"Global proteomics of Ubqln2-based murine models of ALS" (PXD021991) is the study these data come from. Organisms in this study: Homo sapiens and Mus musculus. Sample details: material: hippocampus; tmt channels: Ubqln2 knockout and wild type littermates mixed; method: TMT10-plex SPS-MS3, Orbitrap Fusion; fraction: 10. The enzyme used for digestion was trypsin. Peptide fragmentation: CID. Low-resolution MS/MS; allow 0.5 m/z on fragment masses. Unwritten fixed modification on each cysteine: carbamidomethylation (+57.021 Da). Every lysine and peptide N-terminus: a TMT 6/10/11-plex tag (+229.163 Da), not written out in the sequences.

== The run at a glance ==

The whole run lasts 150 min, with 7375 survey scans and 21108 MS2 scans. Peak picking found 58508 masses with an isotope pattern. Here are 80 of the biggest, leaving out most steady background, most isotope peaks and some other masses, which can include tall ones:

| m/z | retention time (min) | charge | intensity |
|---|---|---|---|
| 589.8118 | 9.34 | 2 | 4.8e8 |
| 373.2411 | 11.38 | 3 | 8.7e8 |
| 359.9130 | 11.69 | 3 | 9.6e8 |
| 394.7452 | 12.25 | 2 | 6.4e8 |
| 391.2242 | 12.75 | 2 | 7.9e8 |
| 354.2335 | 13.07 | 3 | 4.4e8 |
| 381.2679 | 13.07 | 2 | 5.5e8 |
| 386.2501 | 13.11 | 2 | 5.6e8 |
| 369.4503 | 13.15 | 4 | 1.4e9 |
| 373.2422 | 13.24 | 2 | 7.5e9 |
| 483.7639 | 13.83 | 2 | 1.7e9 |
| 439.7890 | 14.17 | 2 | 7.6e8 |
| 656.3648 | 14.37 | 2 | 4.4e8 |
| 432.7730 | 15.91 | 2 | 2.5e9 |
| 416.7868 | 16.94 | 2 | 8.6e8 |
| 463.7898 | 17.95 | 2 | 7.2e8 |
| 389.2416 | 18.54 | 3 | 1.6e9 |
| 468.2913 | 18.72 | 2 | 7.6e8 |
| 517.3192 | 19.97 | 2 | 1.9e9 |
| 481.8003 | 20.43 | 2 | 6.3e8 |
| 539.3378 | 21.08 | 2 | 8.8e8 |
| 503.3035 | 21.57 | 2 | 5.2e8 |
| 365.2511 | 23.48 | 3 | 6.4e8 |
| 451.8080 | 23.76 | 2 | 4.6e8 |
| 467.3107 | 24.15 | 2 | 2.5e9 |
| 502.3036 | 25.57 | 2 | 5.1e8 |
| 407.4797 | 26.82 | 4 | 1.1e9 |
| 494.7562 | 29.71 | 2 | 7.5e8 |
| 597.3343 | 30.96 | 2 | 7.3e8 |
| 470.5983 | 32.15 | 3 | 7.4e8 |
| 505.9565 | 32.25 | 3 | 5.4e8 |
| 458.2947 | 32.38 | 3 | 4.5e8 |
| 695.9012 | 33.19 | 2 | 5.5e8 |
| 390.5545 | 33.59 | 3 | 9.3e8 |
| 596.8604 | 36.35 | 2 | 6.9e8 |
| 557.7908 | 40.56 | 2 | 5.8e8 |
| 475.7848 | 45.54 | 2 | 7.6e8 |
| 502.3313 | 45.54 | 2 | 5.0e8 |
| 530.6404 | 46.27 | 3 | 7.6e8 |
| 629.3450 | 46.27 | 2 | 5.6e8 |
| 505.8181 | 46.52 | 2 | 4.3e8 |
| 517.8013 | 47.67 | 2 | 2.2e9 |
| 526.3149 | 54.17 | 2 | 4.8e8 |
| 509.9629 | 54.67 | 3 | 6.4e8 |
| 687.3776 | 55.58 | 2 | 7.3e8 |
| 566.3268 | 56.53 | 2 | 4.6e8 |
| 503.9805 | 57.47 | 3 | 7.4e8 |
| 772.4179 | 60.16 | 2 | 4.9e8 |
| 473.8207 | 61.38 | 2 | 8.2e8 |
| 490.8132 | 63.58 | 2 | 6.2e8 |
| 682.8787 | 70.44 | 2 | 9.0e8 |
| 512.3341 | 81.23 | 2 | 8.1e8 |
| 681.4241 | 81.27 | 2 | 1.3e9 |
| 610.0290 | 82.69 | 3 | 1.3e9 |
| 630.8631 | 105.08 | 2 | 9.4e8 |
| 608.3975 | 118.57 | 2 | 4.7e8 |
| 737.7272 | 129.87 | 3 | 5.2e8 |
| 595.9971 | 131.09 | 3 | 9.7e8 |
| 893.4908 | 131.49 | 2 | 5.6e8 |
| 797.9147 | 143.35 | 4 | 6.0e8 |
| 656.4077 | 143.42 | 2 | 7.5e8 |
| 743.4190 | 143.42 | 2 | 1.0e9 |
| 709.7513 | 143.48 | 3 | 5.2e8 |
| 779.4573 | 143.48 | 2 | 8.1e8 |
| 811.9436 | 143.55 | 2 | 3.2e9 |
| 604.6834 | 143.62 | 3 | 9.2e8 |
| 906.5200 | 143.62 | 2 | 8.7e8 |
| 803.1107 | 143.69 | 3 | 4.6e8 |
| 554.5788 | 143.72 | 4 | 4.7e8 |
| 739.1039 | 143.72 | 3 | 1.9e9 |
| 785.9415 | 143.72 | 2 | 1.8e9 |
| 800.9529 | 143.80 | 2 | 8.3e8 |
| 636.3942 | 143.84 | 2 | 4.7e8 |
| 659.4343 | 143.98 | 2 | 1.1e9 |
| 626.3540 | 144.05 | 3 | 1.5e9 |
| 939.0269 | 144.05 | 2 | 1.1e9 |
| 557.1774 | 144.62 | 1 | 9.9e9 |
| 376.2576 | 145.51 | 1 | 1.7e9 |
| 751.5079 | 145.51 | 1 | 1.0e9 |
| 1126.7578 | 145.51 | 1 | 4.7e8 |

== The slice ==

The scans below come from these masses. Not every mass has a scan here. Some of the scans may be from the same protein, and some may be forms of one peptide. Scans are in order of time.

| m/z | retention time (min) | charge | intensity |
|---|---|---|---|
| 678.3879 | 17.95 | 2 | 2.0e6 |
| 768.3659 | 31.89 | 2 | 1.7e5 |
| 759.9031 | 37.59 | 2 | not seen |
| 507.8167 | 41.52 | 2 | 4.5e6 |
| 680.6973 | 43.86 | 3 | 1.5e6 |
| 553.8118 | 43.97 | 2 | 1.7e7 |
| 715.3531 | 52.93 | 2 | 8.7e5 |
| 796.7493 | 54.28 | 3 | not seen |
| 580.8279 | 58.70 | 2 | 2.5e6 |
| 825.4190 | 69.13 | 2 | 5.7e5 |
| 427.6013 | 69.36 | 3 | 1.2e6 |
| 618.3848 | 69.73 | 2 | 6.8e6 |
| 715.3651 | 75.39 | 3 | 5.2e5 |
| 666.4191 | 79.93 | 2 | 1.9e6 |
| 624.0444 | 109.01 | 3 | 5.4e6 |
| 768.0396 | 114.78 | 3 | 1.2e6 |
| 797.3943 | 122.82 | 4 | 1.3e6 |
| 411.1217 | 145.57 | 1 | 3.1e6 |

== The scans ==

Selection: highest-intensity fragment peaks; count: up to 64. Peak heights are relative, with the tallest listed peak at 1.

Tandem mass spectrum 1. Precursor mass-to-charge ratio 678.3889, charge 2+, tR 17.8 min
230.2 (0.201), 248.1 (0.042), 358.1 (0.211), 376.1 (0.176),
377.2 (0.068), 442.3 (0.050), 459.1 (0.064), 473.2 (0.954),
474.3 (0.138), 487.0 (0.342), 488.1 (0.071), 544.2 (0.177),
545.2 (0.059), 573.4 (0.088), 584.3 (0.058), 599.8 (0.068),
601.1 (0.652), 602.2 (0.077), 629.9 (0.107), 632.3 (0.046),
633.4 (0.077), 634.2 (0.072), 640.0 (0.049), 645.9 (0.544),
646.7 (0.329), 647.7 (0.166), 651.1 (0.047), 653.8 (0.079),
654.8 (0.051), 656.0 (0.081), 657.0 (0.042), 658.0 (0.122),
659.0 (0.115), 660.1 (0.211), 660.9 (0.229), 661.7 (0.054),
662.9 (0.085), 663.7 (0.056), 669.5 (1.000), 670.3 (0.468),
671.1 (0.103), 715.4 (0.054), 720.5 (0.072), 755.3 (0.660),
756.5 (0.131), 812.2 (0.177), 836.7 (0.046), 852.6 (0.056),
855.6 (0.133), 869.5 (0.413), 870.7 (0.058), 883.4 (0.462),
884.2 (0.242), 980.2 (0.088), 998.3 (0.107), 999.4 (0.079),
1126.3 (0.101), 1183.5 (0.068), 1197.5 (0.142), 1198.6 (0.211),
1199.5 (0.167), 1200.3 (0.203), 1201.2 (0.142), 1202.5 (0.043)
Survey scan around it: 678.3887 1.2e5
Best hit: QENPNAPK - secure, 99%
Source protein: tRNA-specific adenosine deaminase 2 (Adat2, Q6P6J0)
Identified fragments:
- 669.5: prec-H2O++
- 473.2: y2
- 755.3: y5
- 601.1: b3
- 883.4: b6
- 869.5: y6
- 487.0: b2
- 884.2: b6 isotope
- 358.1: b1
- 812.2: b5
- 544.2: y3
- 376.1: y1
- 474.3: y2 isotope
- 998.3: y7
- 980.2: b7
- 999.4: y7 isotope
- 602.2: b3 isotope
- 488.1: b2 isotope
- 459.1: a2
- 545.2: y3 isotope
- 584.3: b3-NH3
- 870.7: y6 isotope

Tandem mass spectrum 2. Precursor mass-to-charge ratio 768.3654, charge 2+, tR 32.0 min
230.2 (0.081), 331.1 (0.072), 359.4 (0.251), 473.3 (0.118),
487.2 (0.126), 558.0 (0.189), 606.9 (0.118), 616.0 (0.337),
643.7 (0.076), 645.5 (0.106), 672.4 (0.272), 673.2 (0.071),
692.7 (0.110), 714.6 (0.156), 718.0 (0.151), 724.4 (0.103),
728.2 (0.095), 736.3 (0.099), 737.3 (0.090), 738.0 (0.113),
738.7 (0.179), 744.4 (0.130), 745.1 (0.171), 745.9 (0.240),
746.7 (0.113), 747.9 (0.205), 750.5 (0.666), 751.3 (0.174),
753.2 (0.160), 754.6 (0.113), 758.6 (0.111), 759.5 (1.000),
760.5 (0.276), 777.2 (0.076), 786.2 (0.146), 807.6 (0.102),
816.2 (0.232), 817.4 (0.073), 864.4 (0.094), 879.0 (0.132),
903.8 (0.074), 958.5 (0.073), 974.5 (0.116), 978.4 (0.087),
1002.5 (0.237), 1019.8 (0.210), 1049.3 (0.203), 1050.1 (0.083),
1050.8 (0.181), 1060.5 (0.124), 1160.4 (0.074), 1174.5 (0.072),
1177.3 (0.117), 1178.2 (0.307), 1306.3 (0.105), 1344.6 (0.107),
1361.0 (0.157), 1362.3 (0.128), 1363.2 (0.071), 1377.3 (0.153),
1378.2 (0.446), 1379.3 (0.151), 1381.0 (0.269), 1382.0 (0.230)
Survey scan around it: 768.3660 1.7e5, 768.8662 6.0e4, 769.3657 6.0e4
Best hit: EQANSGWGNGMR - secure, 99%
Source protein: Partitioning defective 6 homolog alpha (Pard6a, Q9Z101)
Identified fragments:
- 759.5: prec-H2O++
- 672.4: b4
- 359.4: b1
- 1002.5: b7
- 816.2: b6
- 1049.3: y10
- 487.2: b2
- 1177.3: y11
- 1344.6: b11-NH3
- 864.4: y8
- 978.4: y9
- 1050.1: y10 isotope
- 777.2: y7
- 1160.4: y11-NH3
- 817.4: b6 isotope
- 331.1: a1
- 673.2: b4 isotope

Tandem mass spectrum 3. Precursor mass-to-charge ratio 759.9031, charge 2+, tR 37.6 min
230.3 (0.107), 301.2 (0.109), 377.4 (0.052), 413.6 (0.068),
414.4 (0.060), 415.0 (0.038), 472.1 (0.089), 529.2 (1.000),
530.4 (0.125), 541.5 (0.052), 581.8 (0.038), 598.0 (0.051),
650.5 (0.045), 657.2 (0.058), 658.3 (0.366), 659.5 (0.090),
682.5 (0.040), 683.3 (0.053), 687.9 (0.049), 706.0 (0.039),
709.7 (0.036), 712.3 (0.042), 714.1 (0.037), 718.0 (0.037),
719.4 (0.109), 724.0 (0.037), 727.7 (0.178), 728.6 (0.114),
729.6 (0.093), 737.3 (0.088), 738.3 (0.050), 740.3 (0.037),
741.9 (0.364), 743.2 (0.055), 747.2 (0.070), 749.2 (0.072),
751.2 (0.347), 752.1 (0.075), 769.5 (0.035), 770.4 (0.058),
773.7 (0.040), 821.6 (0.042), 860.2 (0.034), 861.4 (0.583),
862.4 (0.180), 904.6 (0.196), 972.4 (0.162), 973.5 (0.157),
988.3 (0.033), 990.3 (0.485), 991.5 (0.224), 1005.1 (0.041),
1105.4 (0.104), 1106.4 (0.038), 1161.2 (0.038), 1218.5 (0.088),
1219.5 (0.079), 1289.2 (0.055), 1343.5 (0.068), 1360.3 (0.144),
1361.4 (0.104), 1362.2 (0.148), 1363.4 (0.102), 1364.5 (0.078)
Best hit: AIDEPNNCK - secure, 98%
Source protein: Short transient receptor potential channel 5 (Trpc5, Q9QX29)
Identified fragments:
- 529.2: b3
- 861.4: y5
- 990.3: y6
- 658.3: b4
- 751.2: prec-H2O++
- 862.4: y5 isotope
- 972.4: y6-H2O
- 530.4: b3 isotope
- 301.2: b1
- 1105.4: y7
- 737.3: b5-H2O
- 1218.5: y8
- 1219.5: y8 isotope
- 738.3: b5-H2O isotope
- 1106.4: y7 isotope

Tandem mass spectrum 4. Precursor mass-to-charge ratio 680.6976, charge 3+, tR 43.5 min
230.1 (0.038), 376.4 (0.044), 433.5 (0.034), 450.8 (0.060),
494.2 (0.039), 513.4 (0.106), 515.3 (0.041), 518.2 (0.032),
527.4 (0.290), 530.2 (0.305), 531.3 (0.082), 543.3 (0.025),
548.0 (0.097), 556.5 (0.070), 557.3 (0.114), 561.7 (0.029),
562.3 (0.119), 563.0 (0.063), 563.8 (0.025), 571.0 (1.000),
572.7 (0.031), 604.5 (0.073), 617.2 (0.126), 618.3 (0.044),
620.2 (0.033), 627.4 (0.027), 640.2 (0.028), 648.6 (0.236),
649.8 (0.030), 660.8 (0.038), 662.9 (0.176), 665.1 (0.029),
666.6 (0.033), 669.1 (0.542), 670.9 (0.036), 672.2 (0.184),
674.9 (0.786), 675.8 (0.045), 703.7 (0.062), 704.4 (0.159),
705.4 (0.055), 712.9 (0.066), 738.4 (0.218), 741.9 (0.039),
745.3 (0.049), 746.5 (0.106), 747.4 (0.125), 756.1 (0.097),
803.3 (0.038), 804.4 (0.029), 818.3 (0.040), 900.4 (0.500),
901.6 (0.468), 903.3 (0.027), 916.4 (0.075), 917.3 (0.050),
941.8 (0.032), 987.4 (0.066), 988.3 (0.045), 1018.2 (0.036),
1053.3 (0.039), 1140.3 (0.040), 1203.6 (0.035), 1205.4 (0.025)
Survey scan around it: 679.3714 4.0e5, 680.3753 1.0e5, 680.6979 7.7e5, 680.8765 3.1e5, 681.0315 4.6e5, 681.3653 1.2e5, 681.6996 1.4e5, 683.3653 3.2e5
Best hit: DAVTEGNHSPVSSPGK - secure, 99%
Source protein: A-kinase anchor protein SPHKAP (Sphkap, Q6NSW3)
Identified fragments:
- 571.0: b9++
- 674.9: prec-H2O+++
- 669.1: b11++
- 900.4: y7
- 530.2: y3
- 527.4: b8++
- 648.6: y11++
- 704.4: y5
- 617.2: y4
- 747.4: b13-NH3++ or b13-H2O++
- 756.1: b13++
- 531.3: y3 isotope
- 916.4: b7
- 987.4: y8
- 450.8: y7++
- 705.4: y5 isotope
- 917.3: b7 isotope
- 745.3: b5
- 988.3: y8 isotope
- 618.3: y4 isotope
- 515.3: b3
- 494.2: y8++
- 803.3: y6

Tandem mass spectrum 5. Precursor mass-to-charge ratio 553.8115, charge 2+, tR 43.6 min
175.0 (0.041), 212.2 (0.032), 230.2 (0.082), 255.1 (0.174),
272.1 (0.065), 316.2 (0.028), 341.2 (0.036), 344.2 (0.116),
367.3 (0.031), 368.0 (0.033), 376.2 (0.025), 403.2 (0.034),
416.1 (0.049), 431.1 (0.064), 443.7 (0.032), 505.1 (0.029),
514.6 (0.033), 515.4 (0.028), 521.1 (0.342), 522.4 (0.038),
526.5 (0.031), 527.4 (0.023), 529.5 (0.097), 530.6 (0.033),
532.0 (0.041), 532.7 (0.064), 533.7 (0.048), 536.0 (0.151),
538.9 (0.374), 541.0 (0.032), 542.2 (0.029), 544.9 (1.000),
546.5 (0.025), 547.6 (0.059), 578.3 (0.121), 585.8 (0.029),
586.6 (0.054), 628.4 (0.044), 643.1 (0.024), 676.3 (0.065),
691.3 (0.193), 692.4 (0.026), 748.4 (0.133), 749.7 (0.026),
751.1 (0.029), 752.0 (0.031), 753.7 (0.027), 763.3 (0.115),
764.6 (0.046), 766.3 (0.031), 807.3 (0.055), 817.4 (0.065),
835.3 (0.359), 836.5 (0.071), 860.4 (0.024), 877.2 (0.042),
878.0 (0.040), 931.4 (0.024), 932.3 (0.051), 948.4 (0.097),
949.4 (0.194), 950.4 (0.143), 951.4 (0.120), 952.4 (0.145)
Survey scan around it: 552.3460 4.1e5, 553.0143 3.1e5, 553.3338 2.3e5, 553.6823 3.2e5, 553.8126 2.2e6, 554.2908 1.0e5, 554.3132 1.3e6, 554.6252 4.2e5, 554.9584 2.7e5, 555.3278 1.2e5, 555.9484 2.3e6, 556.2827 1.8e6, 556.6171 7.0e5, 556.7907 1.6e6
Best hit: NSFLGSPR - secure, 99%
Source protein: Serine/threonine-protein kinase BRSK2 (Brsk2, Q69Z98) (or a close relative)
Identified fragments:
- 544.9: prec-H2O++
- 835.3: b6
- 691.3: b4
- 255.1: y2-NH3
- 748.4: b5
- 578.3: b3
- 344.2: b1
- 763.3: y7
- 836.5: b6 isotope
- 272.1: y2
- 676.3: y6
- 817.4: b6-H2O
- 431.1: b2
- 416.1: y4
- 175.0: y1
- 341.2: y3-H2O
- 403.2: a2
- 316.2: a1
- 692.4: b4 isotope

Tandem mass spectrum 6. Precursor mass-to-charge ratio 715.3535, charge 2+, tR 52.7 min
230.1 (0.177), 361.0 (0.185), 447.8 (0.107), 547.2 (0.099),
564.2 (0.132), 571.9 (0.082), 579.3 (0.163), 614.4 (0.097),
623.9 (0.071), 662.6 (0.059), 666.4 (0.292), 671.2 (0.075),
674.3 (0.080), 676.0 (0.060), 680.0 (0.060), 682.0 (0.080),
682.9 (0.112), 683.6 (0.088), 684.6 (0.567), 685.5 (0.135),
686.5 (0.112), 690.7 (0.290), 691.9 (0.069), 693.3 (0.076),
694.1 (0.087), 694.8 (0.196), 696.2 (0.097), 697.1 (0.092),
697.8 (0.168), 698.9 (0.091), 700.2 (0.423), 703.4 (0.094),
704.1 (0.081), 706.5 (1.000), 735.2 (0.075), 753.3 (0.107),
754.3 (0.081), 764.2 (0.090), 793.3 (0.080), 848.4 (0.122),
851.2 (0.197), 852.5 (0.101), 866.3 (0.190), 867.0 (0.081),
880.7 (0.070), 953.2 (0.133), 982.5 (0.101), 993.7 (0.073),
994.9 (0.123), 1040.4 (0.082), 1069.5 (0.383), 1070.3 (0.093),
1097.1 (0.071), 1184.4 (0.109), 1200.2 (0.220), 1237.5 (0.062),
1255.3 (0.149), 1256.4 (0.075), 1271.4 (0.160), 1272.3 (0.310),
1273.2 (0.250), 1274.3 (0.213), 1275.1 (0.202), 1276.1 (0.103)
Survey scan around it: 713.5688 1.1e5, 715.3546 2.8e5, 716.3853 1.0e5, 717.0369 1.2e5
Best hit: MSMSSISSGSAR - secure, 99%
Source protein: Serine/threonine-protein kinase 32C (Stk32c, Q8QZV4)
Identified fragments:
- 706.5: prec-H2O++
- 1069.5: y11
- 666.4: b4
- 851.2: y9
- 866.3: b6
- 361.0: b1
- 579.3: b3
- 1255.3: b11
- 953.2: b7
- 564.2: y6
- 848.4: b6-H2O
- 1184.4: b10
- 753.3: b5
- 982.5: y10
- 1070.3: y11 isotope
- 764.2: y8
- 1040.4: b8
- 735.2: b5-H2O
- 1256.4: b11 isotope
- 1237.5: b11-H2O

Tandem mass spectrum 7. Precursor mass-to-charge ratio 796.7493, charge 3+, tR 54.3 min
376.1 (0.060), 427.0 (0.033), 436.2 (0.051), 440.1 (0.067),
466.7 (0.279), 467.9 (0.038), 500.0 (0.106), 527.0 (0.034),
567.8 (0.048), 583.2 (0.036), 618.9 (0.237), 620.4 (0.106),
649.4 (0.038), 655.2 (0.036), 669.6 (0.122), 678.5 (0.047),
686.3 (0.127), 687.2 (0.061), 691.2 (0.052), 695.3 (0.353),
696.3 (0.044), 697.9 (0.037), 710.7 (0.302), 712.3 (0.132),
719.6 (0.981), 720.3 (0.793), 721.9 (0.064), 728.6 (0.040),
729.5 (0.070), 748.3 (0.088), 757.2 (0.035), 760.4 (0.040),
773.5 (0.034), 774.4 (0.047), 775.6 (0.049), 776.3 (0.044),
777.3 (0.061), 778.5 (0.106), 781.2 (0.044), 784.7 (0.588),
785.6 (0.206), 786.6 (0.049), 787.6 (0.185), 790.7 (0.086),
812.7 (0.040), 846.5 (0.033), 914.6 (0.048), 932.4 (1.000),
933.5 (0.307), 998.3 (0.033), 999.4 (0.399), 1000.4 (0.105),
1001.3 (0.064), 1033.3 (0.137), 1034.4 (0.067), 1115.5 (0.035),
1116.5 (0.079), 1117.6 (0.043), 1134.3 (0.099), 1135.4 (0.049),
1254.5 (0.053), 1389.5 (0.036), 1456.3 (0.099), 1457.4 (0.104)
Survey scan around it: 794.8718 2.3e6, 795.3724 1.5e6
Best hit: TPVQSQ[+0.9840]QPSATTPSGADEK - uncertain, 55% or TPVQSQQ[+0.9840]PSATTPSGADEK - outside chance, 25% or TPVQ[+0.9840]SQQPSATTPSGADEK - outside chance, 15%
The peaks do not settle the modification site.
Source protein: 26S proteasome non-ATPase regulatory subunit 2 (Psmd2, Q8VDM4)
Identified fragments (first sequence):
- 932.4: y7
- 719.6: b12-H2O++
- 999.4: b7
- 695.3: y12++
- 933.5: y7 isotope
- 466.7: y7++
- 618.9: b10-H2O++
- 1033.3: y8
- 686.3: y12-H2O++
- 669.6: b11-H2O++ or b11-NH3++
- 620.4: y3
- 1000.4: b7 isotope
- 1134.3: y9
- 748.3: y5
- 790.7: prec-H2O+++
- 1034.4: y8 isotope
- 777.3: b13++
- 376.1: y1
- 1254.5: b10
- 691.2: y4
- 1135.4: y9 isotope
- 567.8: y9++
- 678.5: b11++
- 655.2: b4
- 583.2: b9-H2O++
- 1389.5: y12

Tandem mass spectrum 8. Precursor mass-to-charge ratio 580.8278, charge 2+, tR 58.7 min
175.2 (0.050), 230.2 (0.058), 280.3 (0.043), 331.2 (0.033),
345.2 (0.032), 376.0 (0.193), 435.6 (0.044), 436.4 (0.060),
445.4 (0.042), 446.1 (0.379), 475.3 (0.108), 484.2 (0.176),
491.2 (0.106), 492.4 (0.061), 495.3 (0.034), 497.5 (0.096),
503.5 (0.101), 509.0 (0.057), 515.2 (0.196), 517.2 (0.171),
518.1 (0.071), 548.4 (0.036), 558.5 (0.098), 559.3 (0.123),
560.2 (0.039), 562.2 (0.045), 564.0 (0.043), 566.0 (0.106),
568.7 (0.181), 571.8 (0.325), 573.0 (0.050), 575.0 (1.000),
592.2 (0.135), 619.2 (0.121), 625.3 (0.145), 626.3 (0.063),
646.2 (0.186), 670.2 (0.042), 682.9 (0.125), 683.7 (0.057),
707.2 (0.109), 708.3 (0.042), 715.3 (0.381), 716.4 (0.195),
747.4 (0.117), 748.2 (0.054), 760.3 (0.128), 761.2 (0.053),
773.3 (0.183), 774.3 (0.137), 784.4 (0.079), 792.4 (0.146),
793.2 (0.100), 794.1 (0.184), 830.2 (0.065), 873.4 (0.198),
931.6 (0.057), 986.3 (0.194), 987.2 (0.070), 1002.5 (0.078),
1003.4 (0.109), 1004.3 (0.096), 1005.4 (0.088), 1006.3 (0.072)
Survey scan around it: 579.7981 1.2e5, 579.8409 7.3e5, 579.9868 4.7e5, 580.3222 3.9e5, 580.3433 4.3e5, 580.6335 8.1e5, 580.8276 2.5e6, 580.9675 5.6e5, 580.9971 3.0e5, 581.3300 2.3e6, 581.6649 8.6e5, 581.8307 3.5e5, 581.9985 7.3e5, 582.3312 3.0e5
Best hit: TDAENLLR - secure, 99%
Source protein: SH2 domain-containing adapter protein F (Shf, Q8CG80)
Identified fragments:
- 715.3: y6
- 446.1: b2
- 571.8: prec-H2O++
- 873.4: b6
- 515.2: y4
- 716.4: y6 isotope
- 986.3: b7
- 646.2: b4
- 517.2: b3
- 760.3: b5
- 518.1: b3 isotope
- 987.2: b7 isotope
- 761.2: b5 isotope
- 331.2: b1

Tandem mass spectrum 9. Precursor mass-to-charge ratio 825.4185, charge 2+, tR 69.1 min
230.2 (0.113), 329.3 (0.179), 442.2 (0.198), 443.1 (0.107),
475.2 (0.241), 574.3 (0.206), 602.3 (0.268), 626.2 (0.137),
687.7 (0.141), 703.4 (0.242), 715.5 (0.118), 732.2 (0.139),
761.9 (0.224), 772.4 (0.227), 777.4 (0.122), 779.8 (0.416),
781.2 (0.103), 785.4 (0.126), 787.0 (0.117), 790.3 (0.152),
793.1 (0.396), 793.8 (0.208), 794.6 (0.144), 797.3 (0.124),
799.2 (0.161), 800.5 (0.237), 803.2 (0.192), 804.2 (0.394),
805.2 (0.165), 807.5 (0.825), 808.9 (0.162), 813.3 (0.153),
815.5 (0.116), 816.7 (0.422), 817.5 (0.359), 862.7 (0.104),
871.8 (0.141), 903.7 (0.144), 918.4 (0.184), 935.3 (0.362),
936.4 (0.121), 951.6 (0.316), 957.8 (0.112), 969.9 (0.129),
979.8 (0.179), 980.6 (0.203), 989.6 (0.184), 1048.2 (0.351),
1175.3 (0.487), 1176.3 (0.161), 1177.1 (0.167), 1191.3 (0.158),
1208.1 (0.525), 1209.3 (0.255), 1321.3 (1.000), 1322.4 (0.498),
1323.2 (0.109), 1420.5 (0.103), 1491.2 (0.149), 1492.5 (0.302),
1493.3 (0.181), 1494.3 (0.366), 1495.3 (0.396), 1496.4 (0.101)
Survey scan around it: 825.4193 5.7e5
Best hit: VLCLNCGEQTAR - secure, 99%
Source protein: NAD-dependent protein lipoamidase sirtuin-4, mitochondrial (Sirt4, Q8R216)
Identified fragments:
- 1321.3: y11
- 1208.1: y10
- 1322.4: y11 isotope
- 1175.3: b8
- 935.3: y8
- 1048.2: y9
- 602.3: b3
- 1209.3: y10 isotope
- 475.2: y4
- 574.3: a3
- 442.2: b2
- 1176.3: b8 isotope
- 1191.3: y10-NH3
- 936.4: y8 isotope

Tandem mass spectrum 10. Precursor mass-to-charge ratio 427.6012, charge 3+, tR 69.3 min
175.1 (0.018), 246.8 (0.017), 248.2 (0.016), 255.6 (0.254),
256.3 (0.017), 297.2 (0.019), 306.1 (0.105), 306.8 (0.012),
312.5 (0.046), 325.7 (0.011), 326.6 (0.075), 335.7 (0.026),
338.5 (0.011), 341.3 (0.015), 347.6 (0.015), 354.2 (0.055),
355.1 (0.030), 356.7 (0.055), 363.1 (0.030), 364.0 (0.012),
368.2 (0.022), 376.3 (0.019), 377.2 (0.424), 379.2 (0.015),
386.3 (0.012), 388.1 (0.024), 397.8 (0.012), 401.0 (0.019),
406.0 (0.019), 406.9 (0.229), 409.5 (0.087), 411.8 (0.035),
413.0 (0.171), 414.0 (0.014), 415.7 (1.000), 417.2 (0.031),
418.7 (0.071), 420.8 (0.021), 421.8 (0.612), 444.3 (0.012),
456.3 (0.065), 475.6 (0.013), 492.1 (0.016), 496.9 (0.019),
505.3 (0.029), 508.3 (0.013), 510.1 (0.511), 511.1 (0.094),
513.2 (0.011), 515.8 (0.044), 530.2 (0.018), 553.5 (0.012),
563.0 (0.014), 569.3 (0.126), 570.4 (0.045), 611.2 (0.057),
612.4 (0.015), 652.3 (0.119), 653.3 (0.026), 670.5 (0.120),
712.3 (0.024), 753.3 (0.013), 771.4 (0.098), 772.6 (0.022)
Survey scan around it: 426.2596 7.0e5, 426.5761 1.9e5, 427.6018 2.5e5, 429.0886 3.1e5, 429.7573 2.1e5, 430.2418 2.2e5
Best hit: LLLTTPTHR - secure, 99%
Source protein: Slit homolog 3 protein (Slit3, Q9WVB4)
Identified fragments:
- 421.8: prec-H2O+++
- 510.1: y4
- 377.2: b5-H2O++
- 255.6: y4++
- 413.0: y7++ or y3
- 569.3: b3
- 670.5: b4
- 652.3: b4-H2O
- 306.1: y5++
- 771.4: b5
- 511.1: y4 isotope
- 326.6: b4-H2O++
- 456.3: b2
- 611.2: y5
- 356.7: y6++
- 570.4: b3 isotope
- 653.3: b4-H2O isotope
- 335.7: b4++
- 712.3: y6
- 772.6: b5 isotope
- 612.4: y5 isotope

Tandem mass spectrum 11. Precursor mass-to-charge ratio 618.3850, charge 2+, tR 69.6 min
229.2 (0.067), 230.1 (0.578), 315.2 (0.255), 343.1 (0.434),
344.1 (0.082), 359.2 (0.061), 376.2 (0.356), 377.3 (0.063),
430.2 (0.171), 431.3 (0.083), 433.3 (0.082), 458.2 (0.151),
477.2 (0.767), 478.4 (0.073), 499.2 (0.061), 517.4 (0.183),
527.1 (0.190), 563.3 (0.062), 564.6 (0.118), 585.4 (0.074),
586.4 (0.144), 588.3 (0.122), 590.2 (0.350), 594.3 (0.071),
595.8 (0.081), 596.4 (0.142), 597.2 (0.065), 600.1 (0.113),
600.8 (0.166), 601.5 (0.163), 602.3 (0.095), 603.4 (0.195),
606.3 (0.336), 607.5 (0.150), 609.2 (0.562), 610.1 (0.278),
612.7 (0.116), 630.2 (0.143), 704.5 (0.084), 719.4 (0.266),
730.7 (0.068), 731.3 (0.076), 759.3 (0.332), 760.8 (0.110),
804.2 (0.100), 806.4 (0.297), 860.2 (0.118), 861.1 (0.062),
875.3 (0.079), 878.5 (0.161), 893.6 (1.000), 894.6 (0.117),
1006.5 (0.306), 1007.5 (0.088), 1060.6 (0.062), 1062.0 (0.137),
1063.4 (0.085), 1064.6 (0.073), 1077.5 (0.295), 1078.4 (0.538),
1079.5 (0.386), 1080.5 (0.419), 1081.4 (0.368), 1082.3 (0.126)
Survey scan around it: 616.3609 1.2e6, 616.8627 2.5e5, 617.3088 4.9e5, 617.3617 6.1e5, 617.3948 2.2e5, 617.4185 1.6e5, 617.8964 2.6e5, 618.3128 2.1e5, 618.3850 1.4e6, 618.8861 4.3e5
Best hit: ISSLETK - secure, 98%
Source protein: Coiled-coil domain-containing protein 91 (Ccdc91, Q9D8L5)
Identified fragments:
- 893.6: y6
- 477.2: y2
- 609.2: prec-H2O++
- 343.1: b1
- 376.2: y1
- 606.3: y3
- 759.3: b5
- 806.4: y5
- 719.4: y4
- 315.2: a1
- 517.4: b3
- 430.2: b2
- 607.5: y3 isotope
- 630.2: b4
- 588.3: y3-H2O
- 894.6: y6 isotope
- 875.3: y6-H2O
- 731.3: a5
- 478.4: y2 isotope
- 377.3: y1 isotope
- 499.2: b3-H2O
- 359.2: y1-NH3

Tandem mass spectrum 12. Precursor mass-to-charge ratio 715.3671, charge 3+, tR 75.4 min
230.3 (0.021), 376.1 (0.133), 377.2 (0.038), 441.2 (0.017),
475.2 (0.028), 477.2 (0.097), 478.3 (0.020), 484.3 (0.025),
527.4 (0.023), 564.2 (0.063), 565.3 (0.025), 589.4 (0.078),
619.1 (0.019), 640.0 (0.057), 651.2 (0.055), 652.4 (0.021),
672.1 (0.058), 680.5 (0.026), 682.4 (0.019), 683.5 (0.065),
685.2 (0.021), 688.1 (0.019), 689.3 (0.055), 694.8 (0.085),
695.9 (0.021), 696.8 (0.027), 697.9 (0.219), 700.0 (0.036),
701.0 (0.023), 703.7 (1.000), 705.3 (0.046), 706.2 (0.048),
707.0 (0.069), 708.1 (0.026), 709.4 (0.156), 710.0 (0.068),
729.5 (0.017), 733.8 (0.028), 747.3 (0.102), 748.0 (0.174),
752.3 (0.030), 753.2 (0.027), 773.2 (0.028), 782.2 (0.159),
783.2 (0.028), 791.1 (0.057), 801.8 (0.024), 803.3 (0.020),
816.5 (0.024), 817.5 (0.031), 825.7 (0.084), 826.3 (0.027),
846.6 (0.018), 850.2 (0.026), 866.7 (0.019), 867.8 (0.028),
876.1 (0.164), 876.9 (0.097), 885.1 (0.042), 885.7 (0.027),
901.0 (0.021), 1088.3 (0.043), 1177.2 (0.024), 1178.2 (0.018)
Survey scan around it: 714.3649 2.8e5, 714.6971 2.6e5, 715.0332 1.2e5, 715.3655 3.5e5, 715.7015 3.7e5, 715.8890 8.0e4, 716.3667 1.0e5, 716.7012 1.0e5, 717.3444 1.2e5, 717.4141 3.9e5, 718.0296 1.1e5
Best hit: SELCESLETNTSSTK - secure, 99%
Source protein: Metabotropic glutamate receptor 8 (Grm8, P47743)
Identified fragments:
- 876.1: b14-H2O++
- 782.2: b12-H2O++ or b12-NH3++
- 709.4: prec-H2O+++
- 376.1: y1
- 747.3: b11++
- 477.2: y2
- 825.7: b13-H2O++ or b13-NH3++
- 564.2: y3
- 651.2: y4
- 377.2: y1 isotope
- 752.3: y5
- 696.8: b10++
- 484.3: y7++
- 565.3: y3 isotope
- 478.3: y2 isotope

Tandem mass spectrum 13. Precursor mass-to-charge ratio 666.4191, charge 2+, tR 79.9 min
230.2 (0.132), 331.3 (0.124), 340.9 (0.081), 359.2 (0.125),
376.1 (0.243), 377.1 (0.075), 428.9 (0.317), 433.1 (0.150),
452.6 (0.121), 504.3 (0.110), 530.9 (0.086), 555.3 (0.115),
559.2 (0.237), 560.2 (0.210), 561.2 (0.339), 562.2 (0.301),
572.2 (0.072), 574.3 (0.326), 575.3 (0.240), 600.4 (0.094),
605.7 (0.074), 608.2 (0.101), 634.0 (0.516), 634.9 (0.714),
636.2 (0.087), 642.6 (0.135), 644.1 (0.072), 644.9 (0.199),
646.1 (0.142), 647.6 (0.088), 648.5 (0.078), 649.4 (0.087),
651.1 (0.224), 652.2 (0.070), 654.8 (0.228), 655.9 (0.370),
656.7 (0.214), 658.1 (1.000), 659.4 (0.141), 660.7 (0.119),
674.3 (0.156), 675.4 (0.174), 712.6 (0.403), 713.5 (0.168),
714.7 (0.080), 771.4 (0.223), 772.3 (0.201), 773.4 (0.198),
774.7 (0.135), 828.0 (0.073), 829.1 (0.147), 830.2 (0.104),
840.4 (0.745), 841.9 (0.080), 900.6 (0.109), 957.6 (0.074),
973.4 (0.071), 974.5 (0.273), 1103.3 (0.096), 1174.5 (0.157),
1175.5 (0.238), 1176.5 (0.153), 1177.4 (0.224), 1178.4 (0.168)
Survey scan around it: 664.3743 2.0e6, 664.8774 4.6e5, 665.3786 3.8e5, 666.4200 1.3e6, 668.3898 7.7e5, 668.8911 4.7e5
Best hit: ESLVLGQK - secure, 99%
Source protein: Zinc finger FYVE domain-containing protein 16 (Zfyve16, Q80U44)
Identified fragments:
- 561.2: y3
- 376.1: y1
- 559.2: b3
- 771.4: b5
- 674.3: y4
- 359.2: b1 or y1-NH3
- 331.3: a1
- 504.3: y2
- 377.1: y1 isotope
- 973.4: y7

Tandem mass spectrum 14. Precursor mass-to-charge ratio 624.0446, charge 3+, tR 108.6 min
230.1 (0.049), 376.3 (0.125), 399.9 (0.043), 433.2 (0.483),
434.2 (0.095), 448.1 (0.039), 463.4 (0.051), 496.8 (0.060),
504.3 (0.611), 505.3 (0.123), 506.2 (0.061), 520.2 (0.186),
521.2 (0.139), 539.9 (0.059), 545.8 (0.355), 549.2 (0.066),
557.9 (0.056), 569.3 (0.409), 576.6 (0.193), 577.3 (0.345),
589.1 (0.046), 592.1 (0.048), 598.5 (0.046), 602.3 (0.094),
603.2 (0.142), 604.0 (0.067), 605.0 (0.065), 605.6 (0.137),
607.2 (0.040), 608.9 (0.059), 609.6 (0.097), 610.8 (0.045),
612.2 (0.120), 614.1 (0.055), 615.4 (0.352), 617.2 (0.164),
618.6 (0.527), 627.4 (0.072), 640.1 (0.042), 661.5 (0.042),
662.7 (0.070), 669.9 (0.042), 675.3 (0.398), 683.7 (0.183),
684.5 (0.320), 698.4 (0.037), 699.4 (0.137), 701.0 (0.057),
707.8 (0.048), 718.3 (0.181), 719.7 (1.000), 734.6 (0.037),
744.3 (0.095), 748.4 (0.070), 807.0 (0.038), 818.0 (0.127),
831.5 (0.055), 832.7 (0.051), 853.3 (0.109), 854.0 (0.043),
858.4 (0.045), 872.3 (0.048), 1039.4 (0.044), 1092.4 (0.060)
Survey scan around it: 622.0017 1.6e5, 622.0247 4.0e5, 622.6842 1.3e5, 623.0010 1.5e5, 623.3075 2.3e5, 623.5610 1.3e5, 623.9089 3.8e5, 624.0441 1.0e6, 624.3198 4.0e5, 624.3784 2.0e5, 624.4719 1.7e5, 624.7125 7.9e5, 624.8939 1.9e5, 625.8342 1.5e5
Best hit: RPGEEGAILTLAGK - probable, 95%
Source protein: Mitochondrial import receptor subunit TOM40B (Tomm40l, Q9CZR3)
Identified fragments:
- 719.7: b12++
- 504.3: y3
- 433.2: y2
- 577.3: b9++
- 520.2: b8++
- 683.7: b11++
- 718.3: y5
- 617.2: y4
- 376.3: y1
- 505.3: y3 isotope
- 434.2: y2 isotope
- 627.4: b10++
- 831.5: y6
- 1039.4: b8

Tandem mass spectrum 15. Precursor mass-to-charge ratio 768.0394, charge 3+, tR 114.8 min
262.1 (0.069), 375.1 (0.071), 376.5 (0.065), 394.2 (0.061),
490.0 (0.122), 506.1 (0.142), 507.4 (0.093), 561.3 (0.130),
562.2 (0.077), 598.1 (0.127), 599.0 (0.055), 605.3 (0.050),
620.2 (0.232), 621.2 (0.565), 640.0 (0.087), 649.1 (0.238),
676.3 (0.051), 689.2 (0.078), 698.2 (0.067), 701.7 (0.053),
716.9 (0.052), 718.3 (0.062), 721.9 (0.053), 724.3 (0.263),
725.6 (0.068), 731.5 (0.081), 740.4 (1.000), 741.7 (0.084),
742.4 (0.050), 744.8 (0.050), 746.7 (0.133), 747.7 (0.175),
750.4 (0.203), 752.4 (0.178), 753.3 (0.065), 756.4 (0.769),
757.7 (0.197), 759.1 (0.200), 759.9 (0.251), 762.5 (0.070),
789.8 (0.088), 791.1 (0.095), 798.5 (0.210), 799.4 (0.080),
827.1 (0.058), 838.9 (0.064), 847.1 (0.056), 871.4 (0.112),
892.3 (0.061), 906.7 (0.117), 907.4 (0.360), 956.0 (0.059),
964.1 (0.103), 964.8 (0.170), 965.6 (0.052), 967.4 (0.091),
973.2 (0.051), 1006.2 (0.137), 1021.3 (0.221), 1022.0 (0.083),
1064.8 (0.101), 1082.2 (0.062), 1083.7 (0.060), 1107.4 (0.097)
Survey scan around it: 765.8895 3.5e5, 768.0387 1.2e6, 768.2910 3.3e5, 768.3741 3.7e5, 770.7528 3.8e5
Best hit: EFPGSGYDLTDTTQADLSR - secure, 99%
Source protein: Leucine-rich repeat and calponin homology domain-containing protein 2 (Lrch2, Q3UMG5)
Identified fragments:
- 756.4: b12++
- 649.1: b10++
- 1021.3: b17++
- 798.5: b13-H2O++
- 747.7: b12-H2O++
- 964.8: b16++
- 506.1: b2
- 1006.2: y9
- 561.3: y5
- 598.1: b9++
- 490.0: y4
- 906.7: b15++
- 871.4: b14++
- 1064.8: b18++
- 1107.4: y10
- 967.4: b7
- 689.2: y6
- 375.1: y3
- 262.1: y2
- 1082.2: b8

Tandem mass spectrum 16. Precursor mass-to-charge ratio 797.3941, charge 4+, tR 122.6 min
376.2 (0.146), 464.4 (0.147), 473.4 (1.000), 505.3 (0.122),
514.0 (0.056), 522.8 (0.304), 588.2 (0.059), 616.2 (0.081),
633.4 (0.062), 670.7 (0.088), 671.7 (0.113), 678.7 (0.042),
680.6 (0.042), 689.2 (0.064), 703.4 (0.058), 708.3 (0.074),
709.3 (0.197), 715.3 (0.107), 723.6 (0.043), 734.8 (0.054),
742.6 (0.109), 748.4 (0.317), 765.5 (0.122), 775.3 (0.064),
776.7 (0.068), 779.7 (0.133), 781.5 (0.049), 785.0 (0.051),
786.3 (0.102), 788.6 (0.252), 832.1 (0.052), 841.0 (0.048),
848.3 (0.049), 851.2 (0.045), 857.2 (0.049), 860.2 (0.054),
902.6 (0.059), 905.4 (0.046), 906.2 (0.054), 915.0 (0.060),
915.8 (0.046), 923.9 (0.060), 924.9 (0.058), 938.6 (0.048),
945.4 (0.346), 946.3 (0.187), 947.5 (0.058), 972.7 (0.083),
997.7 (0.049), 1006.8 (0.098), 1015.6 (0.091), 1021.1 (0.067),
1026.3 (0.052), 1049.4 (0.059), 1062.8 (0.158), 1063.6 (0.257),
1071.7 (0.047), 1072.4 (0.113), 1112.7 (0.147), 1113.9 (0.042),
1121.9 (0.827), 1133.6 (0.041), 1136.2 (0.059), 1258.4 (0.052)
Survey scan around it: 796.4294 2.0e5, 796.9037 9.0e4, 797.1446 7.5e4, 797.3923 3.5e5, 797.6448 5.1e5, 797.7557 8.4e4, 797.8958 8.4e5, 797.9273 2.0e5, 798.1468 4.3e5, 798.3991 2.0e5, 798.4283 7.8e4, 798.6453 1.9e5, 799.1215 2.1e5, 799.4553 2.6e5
Best hit: LTTASEGCSGFQETEDSIVPNTQEK - secure, 99%
Source protein: A-kinase anchor protein SPHKAP (Sphkap, Q6NSW3)
Identified fragments:
- 473.4: y6++
- 1121.9: b19++
- 945.4: y6
- 522.8: y7++
- 946.3: y6 isotope
- 1112.7: b19-H2O++
- 376.2: y1
- 505.3: y2
- 1072.4: b18++
- 786.3: y12-H2O++
- 1015.6: b17++
- 616.2: b4 or y3-NH3
- 633.4: y3
- 923.9: y14++
- 1049.4: b8
- 703.4: b5
- 734.8: b12++
- 848.3: y5
- 997.7: y15++

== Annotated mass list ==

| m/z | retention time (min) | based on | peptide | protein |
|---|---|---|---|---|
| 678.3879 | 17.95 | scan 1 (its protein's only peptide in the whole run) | QENPNAPK | Adat2 (rests on one peptide) |
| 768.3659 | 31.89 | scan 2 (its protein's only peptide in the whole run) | EQANSGWGNGMR | Pard6a (rests on one peptide) |
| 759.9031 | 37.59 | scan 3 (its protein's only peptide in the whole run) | AIDEPNNCK | Trpc5 (rests on one peptide) |
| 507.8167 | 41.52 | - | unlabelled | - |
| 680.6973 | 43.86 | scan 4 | DAVTEGNHSPVSSPGK | Sphkap |
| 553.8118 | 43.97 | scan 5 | NSFLGSPR | Brsk2 (or a close relative) |
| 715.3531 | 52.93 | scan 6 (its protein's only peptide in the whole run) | MSMSSISSGSAR | Stk32c (rests on one peptide) |
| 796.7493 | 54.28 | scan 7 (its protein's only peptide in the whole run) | TPVQSQ[+0.9840]QPSATTPSGADEK (site uncertain) | Psmd2 (rests on one peptide) |
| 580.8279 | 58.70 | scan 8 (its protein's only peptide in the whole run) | TDAENLLR | Shf (rests on one peptide) |
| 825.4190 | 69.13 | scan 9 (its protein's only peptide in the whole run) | VLCLNCGEQTAR | Sirt4 (rests on one peptide) |
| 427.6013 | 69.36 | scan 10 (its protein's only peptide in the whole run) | LLLTTPTHR | Slit3 (rests on one peptide) |
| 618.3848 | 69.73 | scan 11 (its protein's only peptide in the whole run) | ISSLETK | Ccdc91 (rests on one peptide) |
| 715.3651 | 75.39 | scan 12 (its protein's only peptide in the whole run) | SELCESLETNTSSTK | Grm8 (rests on one peptide) |
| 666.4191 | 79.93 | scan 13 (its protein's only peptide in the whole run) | ESLVLGQK | Zfyve16 (rests on one peptide) |
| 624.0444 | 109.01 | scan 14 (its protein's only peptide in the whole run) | RPGEEGAILTLAGK | Tomm40l (rests on one peptide) |
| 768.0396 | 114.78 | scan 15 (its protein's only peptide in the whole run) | EFPGSGYDLTDTTQADLSR | Lrch2 (rests on one peptide) |
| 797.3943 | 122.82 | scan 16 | LTTASEGCSGFQETEDSIVPNTQEK | Sphkap |
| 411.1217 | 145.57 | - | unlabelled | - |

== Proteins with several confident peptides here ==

- Scans 4 and 16: 2 peptides of A-kinase anchor protein SPHKAP (Sphkap, Q6NSW3). These scans cover residues 847-871 and 1361-1376 of its 1687 residues.